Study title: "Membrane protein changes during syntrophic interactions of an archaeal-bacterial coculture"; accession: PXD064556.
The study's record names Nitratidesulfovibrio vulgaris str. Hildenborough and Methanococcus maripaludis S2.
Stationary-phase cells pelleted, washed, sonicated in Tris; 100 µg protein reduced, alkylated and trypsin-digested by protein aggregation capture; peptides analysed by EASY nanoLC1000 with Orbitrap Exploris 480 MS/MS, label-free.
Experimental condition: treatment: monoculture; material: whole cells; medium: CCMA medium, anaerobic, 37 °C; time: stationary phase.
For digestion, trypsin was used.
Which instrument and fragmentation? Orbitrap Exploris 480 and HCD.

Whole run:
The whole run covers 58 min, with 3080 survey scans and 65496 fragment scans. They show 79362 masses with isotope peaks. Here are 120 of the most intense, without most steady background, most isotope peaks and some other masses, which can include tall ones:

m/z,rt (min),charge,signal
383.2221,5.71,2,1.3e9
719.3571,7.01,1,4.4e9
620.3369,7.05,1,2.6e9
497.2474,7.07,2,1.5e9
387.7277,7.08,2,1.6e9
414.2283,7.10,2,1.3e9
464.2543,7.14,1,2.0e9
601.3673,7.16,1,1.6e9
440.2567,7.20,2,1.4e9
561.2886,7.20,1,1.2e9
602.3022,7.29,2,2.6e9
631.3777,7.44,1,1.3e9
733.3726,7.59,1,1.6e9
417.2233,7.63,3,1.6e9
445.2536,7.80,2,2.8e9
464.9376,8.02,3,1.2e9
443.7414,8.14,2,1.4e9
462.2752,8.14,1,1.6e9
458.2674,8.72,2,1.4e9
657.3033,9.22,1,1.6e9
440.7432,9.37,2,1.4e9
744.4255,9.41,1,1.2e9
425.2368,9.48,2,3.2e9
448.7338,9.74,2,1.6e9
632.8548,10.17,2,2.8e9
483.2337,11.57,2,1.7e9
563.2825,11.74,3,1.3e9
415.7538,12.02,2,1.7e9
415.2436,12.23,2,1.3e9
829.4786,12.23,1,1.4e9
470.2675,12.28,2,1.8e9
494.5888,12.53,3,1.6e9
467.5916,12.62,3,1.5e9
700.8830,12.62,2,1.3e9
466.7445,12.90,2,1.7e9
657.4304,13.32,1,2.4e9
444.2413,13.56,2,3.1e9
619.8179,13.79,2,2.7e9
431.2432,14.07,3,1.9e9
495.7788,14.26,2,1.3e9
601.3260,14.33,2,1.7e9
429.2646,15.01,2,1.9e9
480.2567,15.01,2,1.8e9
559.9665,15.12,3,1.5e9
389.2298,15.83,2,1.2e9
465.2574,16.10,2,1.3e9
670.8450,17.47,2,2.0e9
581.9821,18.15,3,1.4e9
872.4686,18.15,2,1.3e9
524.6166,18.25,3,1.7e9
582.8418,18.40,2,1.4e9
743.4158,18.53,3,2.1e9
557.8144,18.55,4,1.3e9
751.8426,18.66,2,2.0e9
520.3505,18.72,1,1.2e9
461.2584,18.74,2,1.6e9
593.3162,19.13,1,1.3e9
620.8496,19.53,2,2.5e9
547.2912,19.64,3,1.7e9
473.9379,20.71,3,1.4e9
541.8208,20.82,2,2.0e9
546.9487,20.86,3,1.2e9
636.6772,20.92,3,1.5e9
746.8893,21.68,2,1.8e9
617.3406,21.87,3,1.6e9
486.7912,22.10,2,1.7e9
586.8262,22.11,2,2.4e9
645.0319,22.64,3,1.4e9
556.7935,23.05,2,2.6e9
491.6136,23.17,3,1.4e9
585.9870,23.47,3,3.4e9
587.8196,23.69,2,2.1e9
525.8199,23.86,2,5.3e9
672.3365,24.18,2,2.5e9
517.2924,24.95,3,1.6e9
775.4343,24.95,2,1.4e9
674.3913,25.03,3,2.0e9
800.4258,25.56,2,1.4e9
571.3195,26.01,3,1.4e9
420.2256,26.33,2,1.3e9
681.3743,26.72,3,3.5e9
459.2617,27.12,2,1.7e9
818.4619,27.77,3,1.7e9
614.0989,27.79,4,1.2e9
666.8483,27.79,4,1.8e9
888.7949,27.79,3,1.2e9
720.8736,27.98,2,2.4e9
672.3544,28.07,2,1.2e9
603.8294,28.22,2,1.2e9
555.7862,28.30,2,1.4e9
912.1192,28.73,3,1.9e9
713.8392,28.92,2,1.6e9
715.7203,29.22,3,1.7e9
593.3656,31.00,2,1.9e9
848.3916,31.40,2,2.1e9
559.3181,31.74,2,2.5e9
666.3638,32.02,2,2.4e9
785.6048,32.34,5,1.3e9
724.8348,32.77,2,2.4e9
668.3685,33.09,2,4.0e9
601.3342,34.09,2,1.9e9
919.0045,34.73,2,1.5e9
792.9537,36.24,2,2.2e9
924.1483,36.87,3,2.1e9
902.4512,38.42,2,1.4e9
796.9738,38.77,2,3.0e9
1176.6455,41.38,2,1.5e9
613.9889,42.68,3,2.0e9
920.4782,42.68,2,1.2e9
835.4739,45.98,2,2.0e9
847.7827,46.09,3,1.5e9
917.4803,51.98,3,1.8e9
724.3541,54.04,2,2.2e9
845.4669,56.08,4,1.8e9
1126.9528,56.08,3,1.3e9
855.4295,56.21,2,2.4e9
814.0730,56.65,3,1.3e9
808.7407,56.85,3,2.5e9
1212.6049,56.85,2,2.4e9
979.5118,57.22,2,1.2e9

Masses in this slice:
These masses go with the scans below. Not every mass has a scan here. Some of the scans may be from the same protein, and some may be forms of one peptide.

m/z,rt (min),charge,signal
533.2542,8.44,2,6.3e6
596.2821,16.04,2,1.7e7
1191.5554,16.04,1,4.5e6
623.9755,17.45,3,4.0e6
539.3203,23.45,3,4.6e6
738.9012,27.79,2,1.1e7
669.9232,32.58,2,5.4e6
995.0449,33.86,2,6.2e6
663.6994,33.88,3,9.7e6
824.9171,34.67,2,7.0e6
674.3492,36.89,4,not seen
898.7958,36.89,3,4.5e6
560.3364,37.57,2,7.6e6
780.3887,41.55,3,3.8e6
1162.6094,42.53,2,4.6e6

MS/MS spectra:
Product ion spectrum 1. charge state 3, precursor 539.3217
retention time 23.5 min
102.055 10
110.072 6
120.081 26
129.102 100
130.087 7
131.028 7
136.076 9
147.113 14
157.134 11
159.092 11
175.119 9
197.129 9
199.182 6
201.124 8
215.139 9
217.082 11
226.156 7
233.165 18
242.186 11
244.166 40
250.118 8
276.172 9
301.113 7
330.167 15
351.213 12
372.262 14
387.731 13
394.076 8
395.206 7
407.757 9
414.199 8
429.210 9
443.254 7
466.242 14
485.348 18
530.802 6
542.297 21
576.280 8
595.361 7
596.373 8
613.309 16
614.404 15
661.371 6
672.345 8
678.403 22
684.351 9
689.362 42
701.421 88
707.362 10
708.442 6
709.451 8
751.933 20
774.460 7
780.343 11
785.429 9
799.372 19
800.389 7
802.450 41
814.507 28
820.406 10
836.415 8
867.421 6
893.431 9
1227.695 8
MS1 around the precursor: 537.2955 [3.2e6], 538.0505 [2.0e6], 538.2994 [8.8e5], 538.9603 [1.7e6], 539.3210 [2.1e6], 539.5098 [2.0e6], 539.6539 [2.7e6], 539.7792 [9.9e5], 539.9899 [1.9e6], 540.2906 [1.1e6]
Peak labels:
mz,ion
147.113,y1
244.166,y2
372.262,y3
485.348,y4
701.421,y6
351.213,y6^2
814.507,y7
407.757,y7^2
1227.695,y11
678.403,y12^2
751.933,y13^2
689.362,b6
802.450,b7
129.102,y1-H2O
130.087,y1-NH3
226.156,y2-H2O
596.373,y5-H2O
672.345,b6-NH3
785.429,b7-NH3
233.165,a2
661.371,a6
201.124,int(LS)
217.082,int(SE)
242.186,int(IK)
276.172,int(FK)
301.113,int(NGE)
330.167,int(LSE)
414.199,int(NGEI)
429.210,int(KNGE)
443.254,int(EILS)
102.055,imm E
120.081,imm F
Sequences that fit:
* IFKNGEILSEIKPK (near certain, 99%)

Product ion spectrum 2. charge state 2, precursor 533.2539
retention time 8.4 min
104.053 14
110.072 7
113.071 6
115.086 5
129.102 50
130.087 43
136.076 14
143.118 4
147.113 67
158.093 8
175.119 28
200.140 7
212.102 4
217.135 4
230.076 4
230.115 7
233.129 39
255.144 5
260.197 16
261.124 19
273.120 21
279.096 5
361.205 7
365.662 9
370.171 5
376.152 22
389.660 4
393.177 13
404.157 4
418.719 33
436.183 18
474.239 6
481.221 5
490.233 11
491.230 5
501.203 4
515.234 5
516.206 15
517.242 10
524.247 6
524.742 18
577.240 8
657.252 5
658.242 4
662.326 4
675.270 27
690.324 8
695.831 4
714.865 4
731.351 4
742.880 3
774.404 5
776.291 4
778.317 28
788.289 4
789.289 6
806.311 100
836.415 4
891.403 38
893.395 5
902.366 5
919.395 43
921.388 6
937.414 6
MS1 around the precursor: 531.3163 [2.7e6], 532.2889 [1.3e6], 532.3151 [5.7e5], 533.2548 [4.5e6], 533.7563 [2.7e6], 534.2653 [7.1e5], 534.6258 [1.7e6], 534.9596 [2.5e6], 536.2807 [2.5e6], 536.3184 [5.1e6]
Peak labels:
mz,ion
147.113,y1
260.197,y2
361.205,y6^2
418.719,y7^2
230.076,b2
501.203,b4
675.270,b6
806.311,b7
919.395,b8
129.102,y1-H2O
130.087,y1-NH3
658.242,b6-NH3
789.289,b7-NH3
902.366,b8-NH3
778.317,a7
891.403,a8
524.247,parent-H2O^2
524.742,parent-NH3^2
104.053,imm M
Sequences that fit:
* NDDRSSMIK (near certain, 99%)

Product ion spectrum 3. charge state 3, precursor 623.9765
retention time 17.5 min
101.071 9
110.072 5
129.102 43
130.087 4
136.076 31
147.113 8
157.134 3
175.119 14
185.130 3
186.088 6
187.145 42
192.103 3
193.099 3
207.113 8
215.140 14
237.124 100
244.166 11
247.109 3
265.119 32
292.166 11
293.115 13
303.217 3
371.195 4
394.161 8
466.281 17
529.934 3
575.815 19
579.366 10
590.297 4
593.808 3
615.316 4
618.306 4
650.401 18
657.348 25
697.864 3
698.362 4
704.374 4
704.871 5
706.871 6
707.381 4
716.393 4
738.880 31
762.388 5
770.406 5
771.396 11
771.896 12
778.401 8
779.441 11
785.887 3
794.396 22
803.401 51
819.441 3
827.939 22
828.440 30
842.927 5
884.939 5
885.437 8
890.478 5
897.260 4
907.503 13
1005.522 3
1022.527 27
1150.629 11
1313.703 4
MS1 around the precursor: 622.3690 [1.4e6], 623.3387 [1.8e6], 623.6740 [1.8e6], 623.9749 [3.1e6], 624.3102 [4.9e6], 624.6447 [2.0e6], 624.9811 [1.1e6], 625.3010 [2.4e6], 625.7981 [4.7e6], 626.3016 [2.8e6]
Peak labels:
mz,ion
175.119,y1
303.217,y2
466.281,y3
579.366,y4
650.401,y5
779.441,y6
907.503,y7
1022.527,y8
1150.629,y9
575.815,y9^2
657.348,y10^2
738.880,y11^2
803.401,y12^2
884.939,y13^2
265.119,b2
394.161,b3
890.478,y7-NH3
794.396,y12-H2O^2
247.109,b2-H2O
237.124,a2
157.134,int(AI-CO)
185.130,int(AI)
292.166,int(YK)
293.115,int(YE)
101.071,imm Q
136.076,imm Y
885.437,y13^2 iso1
Sequences that fit:
* TYEYYKDQEAIYKR (near certain, 99%)

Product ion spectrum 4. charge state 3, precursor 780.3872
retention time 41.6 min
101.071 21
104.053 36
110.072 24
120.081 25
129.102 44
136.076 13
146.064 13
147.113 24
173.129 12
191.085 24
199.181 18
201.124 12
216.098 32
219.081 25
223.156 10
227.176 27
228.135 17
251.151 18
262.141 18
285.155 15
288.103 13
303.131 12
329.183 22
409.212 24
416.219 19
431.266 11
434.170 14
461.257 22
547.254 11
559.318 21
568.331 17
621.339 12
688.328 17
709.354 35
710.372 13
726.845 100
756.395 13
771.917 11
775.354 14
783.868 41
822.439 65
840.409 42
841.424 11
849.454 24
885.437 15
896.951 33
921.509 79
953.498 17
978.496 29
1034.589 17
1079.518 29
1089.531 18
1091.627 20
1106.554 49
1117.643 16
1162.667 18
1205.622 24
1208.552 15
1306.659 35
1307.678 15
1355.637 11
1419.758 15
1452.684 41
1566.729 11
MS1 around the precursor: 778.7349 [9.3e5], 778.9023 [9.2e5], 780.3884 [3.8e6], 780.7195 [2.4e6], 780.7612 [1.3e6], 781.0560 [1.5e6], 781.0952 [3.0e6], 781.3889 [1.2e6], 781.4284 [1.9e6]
Peak labels:
mz,ion
147.113,y1
262.141,y2
409.212,y3
756.395,y6
885.437,y7
1079.518,y9
1208.552,y10
1355.637,y11
1452.684,y12
726.845,y12^2
1566.729,y13
783.868,y13^2
840.409,y14^2
896.951,y15^2
953.498,y16^2
219.081,b2
434.170,b4
547.254,b5
129.102,y1-H2O
775.354,y13-NH3^2
288.103,b3-H2O
191.085,a2
199.181,int(LI-CO)
216.098,int(SQ)
227.176,int(LI)
228.135,int(LN)
303.131,int(SSQ)
329.183,int(SQL)
416.219,int(SSQL)
101.071,imm Q
104.053,imm M
110.072,imm H
120.081,imm F
Sequences that fit:
* MSSQLILNPFEGHESFIFDK (near certain, 99%)
Likely co-fragmented peptide: HLIETDLVLTVQEDITNMKK, 3+, precursor 780.76. Ions: b2 251.151, y5 621.339, b6 709.354, b7 822.439, y7 849.454, b8 921.509, y8 978.496, b9 1034.589, y9 1106.554, y10 1205.622, y12 1419.758

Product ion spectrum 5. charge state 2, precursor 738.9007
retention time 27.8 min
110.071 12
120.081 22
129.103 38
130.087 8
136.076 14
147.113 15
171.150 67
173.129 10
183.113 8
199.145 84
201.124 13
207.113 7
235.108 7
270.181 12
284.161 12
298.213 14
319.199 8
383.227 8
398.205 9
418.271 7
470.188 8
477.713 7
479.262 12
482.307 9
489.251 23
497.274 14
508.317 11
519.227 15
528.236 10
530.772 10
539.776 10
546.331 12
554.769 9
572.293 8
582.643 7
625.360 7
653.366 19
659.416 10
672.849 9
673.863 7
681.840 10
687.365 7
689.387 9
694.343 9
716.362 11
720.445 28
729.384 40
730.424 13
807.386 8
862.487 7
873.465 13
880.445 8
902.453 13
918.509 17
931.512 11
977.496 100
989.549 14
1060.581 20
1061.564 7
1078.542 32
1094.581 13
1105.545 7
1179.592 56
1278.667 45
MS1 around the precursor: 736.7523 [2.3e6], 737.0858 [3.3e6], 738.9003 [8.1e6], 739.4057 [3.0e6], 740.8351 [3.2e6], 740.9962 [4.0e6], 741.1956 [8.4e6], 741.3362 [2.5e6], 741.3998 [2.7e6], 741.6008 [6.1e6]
Peak labels:
mz,ion
147.113,y1
508.317,y4
880.445,y7
977.496,y8
489.251,y8^2
1078.542,y9
539.776,y9^2
1179.592,y10
1278.667,y11
199.145,b2
298.213,b3
129.103,y1-H2O
130.087,y1-NH3
530.772,y9-H2O^2
171.150,a2
173.129,int(VT-CO)
183.113,int(VT-H2O)
201.124,int(VT)
470.188,int(PNEE)
120.081,imm F
Sequences that fit:
* VVVTTPNEETFLK (near certain, 99%)
Likely co-fragmented peptide: VVALYIEGLKDEK, 2+, precursor 738.92. Ions: b3 270.181, b5 546.331, b6 659.416, y6 689.387, y8 931.512, y9 1094.581

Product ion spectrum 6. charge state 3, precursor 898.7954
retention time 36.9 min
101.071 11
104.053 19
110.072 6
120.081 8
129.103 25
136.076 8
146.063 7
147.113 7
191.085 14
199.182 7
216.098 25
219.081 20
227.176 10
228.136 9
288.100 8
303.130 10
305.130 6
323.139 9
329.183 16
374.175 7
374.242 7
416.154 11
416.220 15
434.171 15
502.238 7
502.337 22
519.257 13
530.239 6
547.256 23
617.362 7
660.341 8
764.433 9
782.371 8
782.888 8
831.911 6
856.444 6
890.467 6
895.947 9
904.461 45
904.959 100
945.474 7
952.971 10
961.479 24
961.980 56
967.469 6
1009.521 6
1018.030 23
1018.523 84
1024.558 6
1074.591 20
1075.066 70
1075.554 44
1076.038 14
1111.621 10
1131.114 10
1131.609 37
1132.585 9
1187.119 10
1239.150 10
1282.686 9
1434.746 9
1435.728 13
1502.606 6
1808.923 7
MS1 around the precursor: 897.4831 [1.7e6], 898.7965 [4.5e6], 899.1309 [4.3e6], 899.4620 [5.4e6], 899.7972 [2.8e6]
Relative to scan 4, this peptide measures about 355.22 Da heavier. Recurring here: scan 4's b2, b4, b5 and y1. Shifted by that mass, divided by the ion's charge: scan 4's y2 to 617.362 (y5 here), y3 to 764.433 (y6 here), y6 to 1111.621 (y9 here), y9 to 1434.746 (y12 here), y12^2 to 904.461 (y15^2 here).
Peak labels:
mz,ion
147.113,y1
374.242,y3
502.337,y4
617.362,y5
764.433,y6
1111.621,y9
1434.746,y12
904.461,y15^2
961.479,y16^2
1018.030,y17^2
1131.114,y19^2
219.081,b2
434.171,b4
547.256,b5
660.341,b6
129.103,y1-H2O
895.947,y15-NH3^2
952.971,y16-NH3^2
288.100,b3-H2O
191.085,a2
303.130,int(SSQ)
329.183,int(SQL)
374.175,int(PFE)
519.257,int(FDKQ)
101.071,imm Q
104.053,imm M
110.072,imm H
120.081,imm F
Sequences that fit:
* MSSQLILNPFEGHESFIFDKQVK (near certain, 99%)

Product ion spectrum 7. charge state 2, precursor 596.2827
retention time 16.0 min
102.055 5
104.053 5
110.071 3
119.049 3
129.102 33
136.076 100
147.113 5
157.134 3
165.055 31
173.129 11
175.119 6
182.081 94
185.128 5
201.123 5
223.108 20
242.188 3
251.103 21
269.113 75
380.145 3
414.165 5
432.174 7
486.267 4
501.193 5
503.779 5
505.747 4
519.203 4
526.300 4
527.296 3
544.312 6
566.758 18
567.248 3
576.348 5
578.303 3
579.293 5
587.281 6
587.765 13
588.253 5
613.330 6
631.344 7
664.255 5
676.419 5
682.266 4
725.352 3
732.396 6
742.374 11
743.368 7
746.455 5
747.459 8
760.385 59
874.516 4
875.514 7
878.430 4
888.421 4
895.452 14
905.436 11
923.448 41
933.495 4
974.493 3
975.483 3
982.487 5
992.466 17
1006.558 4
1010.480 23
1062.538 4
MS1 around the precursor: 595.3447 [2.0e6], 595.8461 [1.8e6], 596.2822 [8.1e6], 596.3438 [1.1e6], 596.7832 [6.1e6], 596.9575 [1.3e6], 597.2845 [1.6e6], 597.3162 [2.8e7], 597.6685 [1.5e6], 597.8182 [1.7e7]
Peak labels:
mz,ion
182.081,y1
269.113,y2
432.174,y3
242.188,b2
544.312,b5
631.344,b6
760.385,b7
923.448,b8
1010.480,b9
505.747,b9^2
251.103,y2-H2O
414.165,y3-H2O
526.300,b5-H2O
613.330,b6-H2O
742.374,b7-H2O
743.368,b7-NH3
905.436,b8-H2O
992.466,b9-H2O
895.452,a8
982.487,a9
587.281,parent-H2O^2
587.765,parent-NH3^2
173.129,int(LS-CO)
201.123,int(LS)
380.145,int(SEY)
102.055,imm E
136.076,imm Y
Sequences that fit:
* KLSNTSEYSY (near certain, 99%)

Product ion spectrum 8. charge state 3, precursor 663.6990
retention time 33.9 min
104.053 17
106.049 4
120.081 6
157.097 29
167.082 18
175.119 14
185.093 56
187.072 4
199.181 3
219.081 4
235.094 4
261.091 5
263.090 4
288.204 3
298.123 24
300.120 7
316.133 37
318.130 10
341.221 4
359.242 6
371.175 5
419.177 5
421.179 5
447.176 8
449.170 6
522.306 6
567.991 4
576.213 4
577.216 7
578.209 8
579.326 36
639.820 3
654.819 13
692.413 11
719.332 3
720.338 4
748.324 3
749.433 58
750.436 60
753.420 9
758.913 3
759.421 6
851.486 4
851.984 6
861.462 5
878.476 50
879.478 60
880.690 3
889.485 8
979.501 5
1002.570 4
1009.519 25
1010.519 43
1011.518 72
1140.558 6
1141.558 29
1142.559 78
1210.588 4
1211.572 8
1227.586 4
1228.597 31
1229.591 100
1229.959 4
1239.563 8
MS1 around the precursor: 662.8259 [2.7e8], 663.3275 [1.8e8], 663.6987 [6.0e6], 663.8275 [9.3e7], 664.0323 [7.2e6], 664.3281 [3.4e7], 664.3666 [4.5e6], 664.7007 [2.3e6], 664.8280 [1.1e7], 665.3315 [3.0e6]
Peak labels:
mz,ion
889.485,y8
1002.570,y9
753.420,y14^2
851.486,y16^2
567.991,y16^3
187.072,b2
120.081,imm F
851.984,y16^2 iso1
Sequences that fit:
* EGTPVGSIFVIGDSDRVLK (very likely, 90%)

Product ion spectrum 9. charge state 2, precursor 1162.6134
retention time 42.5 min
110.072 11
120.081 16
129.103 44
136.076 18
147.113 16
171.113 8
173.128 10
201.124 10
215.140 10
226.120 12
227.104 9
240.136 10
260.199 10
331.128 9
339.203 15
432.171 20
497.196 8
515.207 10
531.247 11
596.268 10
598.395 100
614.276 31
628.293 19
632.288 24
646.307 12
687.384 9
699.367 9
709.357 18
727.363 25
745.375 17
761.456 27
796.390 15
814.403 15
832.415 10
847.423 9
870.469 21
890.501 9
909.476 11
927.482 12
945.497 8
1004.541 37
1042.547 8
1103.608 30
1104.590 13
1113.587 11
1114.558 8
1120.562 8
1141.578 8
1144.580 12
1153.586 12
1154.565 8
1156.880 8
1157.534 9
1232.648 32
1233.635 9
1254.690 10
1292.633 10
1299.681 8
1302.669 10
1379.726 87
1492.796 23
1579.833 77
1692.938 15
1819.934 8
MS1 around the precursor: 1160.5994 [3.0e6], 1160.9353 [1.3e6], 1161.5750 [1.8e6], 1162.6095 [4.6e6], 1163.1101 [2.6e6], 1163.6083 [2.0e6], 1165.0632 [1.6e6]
Peak labels:
mz,ion
147.113,y1
260.199,y2
598.395,y5
761.456,y6
890.501,y7
1004.541,y8
1103.608,y9
1232.648,y10
1379.726,y11
1492.796,y12
1579.833,y13
1692.938,y14
201.124,b2
531.247,b6
632.288,b7
745.375,b8
832.415,b9
945.497,b10
129.103,y1-H2O
240.136,b3-H2O
614.276,b7-H2O
727.363,b8-H2O
814.403,b9-H2O
927.482,b10-H2O
1302.669,b13-H2O
173.128,a2
1153.586,parent-H2O^2
215.140,int(TI)
226.120,int(PQ)
331.128,int(GGTD)
339.203,int(PQI)
120.081,imm F
136.076,imm Y
Sequences that fit:
* VTGGTDTISIFEVNEYPQILK (near certain, 99%)

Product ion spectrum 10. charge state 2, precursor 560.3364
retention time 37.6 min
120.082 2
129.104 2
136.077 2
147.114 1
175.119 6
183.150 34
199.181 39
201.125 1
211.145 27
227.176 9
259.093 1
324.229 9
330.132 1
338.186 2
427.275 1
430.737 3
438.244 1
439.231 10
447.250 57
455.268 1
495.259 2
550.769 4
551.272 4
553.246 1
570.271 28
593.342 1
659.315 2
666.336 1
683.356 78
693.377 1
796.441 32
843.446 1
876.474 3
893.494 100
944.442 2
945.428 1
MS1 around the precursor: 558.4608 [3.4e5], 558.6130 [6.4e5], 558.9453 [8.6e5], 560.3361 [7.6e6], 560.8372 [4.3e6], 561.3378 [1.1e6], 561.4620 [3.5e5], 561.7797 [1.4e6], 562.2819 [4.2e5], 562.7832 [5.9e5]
Peak labels:
mz,ion
175.119,y1
338.186,y2
439.231,y3
570.271,y4
683.356,y5
796.441,y6
893.494,y7
447.250,y7^2
227.176,b2
324.229,b3
553.246,y4-NH3
666.336,y5-NH3
876.474,y7-NH3
438.244,y7-H2O^2
199.181,a2
183.150,int(IP-CO)
211.145,int(IP)
455.268,int(PLLM)
136.077,imm Y
Sequences that fit:
* IIPLLMTYR (near certain, 99%)

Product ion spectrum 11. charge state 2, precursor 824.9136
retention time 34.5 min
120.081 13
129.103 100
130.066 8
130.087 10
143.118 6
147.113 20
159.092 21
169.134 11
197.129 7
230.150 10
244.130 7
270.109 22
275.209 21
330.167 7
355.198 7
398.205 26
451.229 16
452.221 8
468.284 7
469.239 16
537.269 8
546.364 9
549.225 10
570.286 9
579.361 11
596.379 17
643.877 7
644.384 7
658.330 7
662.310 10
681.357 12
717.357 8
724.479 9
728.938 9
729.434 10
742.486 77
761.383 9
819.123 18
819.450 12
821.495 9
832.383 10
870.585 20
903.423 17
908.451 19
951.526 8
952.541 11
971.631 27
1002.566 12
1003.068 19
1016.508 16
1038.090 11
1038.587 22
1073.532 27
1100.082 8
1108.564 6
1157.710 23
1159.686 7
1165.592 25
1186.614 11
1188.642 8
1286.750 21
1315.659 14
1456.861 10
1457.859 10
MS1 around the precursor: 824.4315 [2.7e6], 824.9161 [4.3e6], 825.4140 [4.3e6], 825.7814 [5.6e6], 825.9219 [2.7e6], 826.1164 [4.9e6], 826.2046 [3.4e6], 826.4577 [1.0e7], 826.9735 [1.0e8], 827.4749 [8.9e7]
Relative to scan 8, this peptide measures about 340.26 Da lighter. Moved by the same mass, divided by the ion's charge: that scan's y8 to 549.225 (y5 here), y9 to 662.310 (y6 here), y16^2 to 681.357 (y13^2 here).
Peak labels:
mz,ion
549.225,y5
662.310,y6
761.383,y7
908.451,y8
1108.564,y10
1165.592,y11
681.357,y13^2
270.109,b3-H2O
120.081,imm F
Sequences that fit:
* EGTPVGSIFVIGDSDR (very likely, 90%)

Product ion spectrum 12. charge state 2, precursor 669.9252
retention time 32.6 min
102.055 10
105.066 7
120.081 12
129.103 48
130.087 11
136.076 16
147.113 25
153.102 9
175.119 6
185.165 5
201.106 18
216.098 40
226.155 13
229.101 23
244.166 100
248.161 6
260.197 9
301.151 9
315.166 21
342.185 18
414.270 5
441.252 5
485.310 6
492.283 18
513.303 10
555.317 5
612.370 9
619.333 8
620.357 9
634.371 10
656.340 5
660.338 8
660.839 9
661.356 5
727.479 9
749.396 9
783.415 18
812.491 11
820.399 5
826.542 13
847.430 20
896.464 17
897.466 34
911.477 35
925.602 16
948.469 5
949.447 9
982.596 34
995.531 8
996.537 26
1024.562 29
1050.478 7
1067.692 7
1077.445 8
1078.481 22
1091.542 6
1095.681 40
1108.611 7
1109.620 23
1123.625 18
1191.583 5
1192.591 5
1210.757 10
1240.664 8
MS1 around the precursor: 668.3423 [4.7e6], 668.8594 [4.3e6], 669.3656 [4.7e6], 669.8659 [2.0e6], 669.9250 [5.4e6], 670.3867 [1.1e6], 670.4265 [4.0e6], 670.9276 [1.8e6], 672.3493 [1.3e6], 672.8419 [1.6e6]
Peak labels:
mz,ion
147.113,y1
244.166,y2
414.270,y4
727.479,y7
826.542,y8
925.602,y9
1210.757,y12
301.151,b3
513.303,b5
612.370,b6
812.491,b8
982.596,b10
1095.681,b11
129.103,y1-H2O
130.087,y1-NH3
226.155,y2-H2O
485.310,a5
1067.692,a11
Sequences that fit:
* KGDIVVSILGIPK (near certain, 99%)

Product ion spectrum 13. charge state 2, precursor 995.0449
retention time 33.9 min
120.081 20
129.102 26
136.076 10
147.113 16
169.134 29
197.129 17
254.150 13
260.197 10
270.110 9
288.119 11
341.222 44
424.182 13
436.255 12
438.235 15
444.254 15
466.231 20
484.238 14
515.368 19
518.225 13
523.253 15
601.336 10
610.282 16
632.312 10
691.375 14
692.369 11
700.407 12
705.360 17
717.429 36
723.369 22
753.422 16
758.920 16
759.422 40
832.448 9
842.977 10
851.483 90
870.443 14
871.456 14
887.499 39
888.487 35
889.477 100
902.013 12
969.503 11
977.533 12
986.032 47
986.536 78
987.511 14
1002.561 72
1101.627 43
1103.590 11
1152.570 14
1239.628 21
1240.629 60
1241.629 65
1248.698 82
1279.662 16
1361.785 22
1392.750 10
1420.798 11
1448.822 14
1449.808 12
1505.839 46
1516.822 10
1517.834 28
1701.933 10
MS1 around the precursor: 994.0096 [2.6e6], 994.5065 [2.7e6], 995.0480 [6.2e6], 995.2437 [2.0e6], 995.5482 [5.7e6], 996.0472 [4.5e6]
Same neutral mass as scan 8, in a different charge state and at about the same time. Recurring here: scan 8's y8, y9, y14^2 and y16^2.
Peak labels:
mz,ion
147.113,y1
260.197,y2
515.368,y4
717.429,y6
832.448,y7
889.477,y8
1002.561,y9
1101.627,y10
1248.698,y11
1361.785,y12
1448.822,y13
1505.839,y14
753.422,y14^2
851.483,y16^2
902.013,y17^2
288.119,b3
484.238,b5
987.511,b10
129.102,y1-H2O
700.407,y6-NH3
871.456,y8-H2O
842.977,y16-NH3^2
270.110,b3-H2O
466.231,b5-H2O
523.253,b6-H2O
610.282,b7-H2O
723.369,b8-H2O
870.443,b9-H2O
969.503,b10-H2O
986.032,parent-H2O^2
986.536,parent-NH3^2
169.134,int(PV-CO)
197.129,int(PV)
254.150,int(PVG)
601.336,int(PVGSIF)
120.081,imm F
Sequences that fit:
* EGTPVGSIFVIGDSDRVLK (near certain, 99%)

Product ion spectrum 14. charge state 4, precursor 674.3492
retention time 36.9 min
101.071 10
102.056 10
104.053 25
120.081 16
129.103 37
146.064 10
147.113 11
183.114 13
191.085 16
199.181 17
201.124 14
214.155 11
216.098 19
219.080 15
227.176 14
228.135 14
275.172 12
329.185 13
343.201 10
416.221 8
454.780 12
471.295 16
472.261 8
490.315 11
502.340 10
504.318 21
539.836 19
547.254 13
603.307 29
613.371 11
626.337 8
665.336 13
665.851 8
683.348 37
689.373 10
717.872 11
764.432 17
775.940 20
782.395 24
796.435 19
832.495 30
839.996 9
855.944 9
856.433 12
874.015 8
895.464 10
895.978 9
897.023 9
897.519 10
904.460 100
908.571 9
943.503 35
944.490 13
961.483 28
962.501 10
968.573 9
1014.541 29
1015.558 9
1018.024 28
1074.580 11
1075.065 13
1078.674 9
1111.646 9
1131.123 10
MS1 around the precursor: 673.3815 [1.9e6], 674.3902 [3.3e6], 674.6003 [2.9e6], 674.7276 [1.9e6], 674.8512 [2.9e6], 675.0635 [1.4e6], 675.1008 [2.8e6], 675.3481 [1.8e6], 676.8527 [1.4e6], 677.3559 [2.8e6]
The same neutral mass as scan 6, in a different charge state and at about the same time. The peaks in common include that scan's b5, y1, y4, y6, y15^2, y16^2, y17^2 and y19^2.
Peak labels:
mz,ion
147.113,y1
502.340,y4
764.432,y6
689.373,y11^2
717.872,y12^2
782.395,y13^2
855.944,y14^2
904.460,y15^2
603.307,y15^3
961.483,y16^2
1018.024,y17^2
1074.580,y18^2
1131.123,y19^2
219.080,b2
547.254,b5
129.103,y1-H2O
895.464,y15-H2O^2
191.085,a2
329.185,int(SQL)
472.261,int(LNPF)
101.071,imm Q
102.056,imm E
104.053,imm M
120.081,imm F
Sequences that fit:
* MSSQLILNPFEGHESFIFDKQVK (near certain, 99%)

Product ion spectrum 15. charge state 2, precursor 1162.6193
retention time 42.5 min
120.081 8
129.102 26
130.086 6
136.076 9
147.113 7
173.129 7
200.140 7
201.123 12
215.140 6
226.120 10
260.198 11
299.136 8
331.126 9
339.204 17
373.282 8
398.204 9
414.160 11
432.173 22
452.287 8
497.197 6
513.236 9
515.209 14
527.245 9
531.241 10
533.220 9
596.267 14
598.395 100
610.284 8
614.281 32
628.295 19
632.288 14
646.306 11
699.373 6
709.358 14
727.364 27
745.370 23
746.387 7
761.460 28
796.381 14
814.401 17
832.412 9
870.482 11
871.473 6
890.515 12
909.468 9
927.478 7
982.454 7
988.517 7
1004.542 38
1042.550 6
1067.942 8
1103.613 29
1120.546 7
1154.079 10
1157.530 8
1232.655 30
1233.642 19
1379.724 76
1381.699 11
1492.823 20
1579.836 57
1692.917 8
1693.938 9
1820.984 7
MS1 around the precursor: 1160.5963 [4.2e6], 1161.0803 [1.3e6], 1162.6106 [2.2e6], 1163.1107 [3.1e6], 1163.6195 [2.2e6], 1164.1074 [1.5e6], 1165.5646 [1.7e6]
The same precursor as scan 9 and at about the same time. Shared peaks include scan 9's y6, y8, y9, y10, y11, y12, y13 and y14.
Peak labels:
mz,ion
147.113,y1
260.198,y2
373.282,y3
598.395,y5
761.460,y6
1004.542,y8
1103.613,y9
1232.655,y10
1379.724,y11
1492.823,y12
1579.836,y13
1692.917,y14
201.123,b2
531.241,b6
632.288,b7
745.370,b8
832.412,b9
129.102,y1-H2O
130.086,y1-NH3
398.204,b5-H2O
513.236,b6-H2O
614.281,b7-H2O
727.364,b8-H2O
814.401,b9-H2O
927.478,b10-H2O
173.129,a2
1154.079,parent-NH3^2
215.140,int(TI)
226.120,int(PQ)
331.126,int(GGTD)
339.204,int(PQI)
452.287,int(PQIL)
120.081,imm F
136.076,imm Y
Sequences that fit:
* VTGGTDTISIFEVNEYPQILK (very likely, 90%)

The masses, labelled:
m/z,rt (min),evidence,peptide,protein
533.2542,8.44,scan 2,NDDRSSMIK,dacZ
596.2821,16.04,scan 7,KLSNTSEYSY,dacZ
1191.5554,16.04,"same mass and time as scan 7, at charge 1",KLSNTSEYSY,dacZ
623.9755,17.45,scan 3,TYEYYKDQEAIYKR,dacZ
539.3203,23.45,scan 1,IFKNGEILSEIKPK,dacZ
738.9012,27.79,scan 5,VVVTTPNEETFLK,dacZ
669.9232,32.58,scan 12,KGDIVVSILGIPK,dacZ
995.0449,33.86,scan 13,EGTPVGSIFVIGDSDRVLK,dacZ
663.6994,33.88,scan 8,EGTPVGSIFVIGDSDRVLK,dacZ
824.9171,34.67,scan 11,EGTPVGSIFVIGDSDR,dacZ
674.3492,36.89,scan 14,MSSQLILNPFEGHESFIFDKQVK,dacZ
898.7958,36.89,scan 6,MSSQLILNPFEGHESFIFDKQVK,dacZ
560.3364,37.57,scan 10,IIPLLMTYR,dacZ
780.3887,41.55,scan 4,MSSQLILNPFEGHESFIFDK,dacZ
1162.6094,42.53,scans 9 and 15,VTGGTDTISIFEVNEYPQILK,dacZ

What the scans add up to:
- Scans 1, 2, 3, 4, 5, 6, 7, 8, 9, 10, 11, 12, 13, 14 and 15: 12 peptides of Diadenylate cyclase (dacZ, Q6LX73). These scans cover residues 34-47, 62-74, 81-98, 112-145, 177-218 and 289-312 of its 312 residues.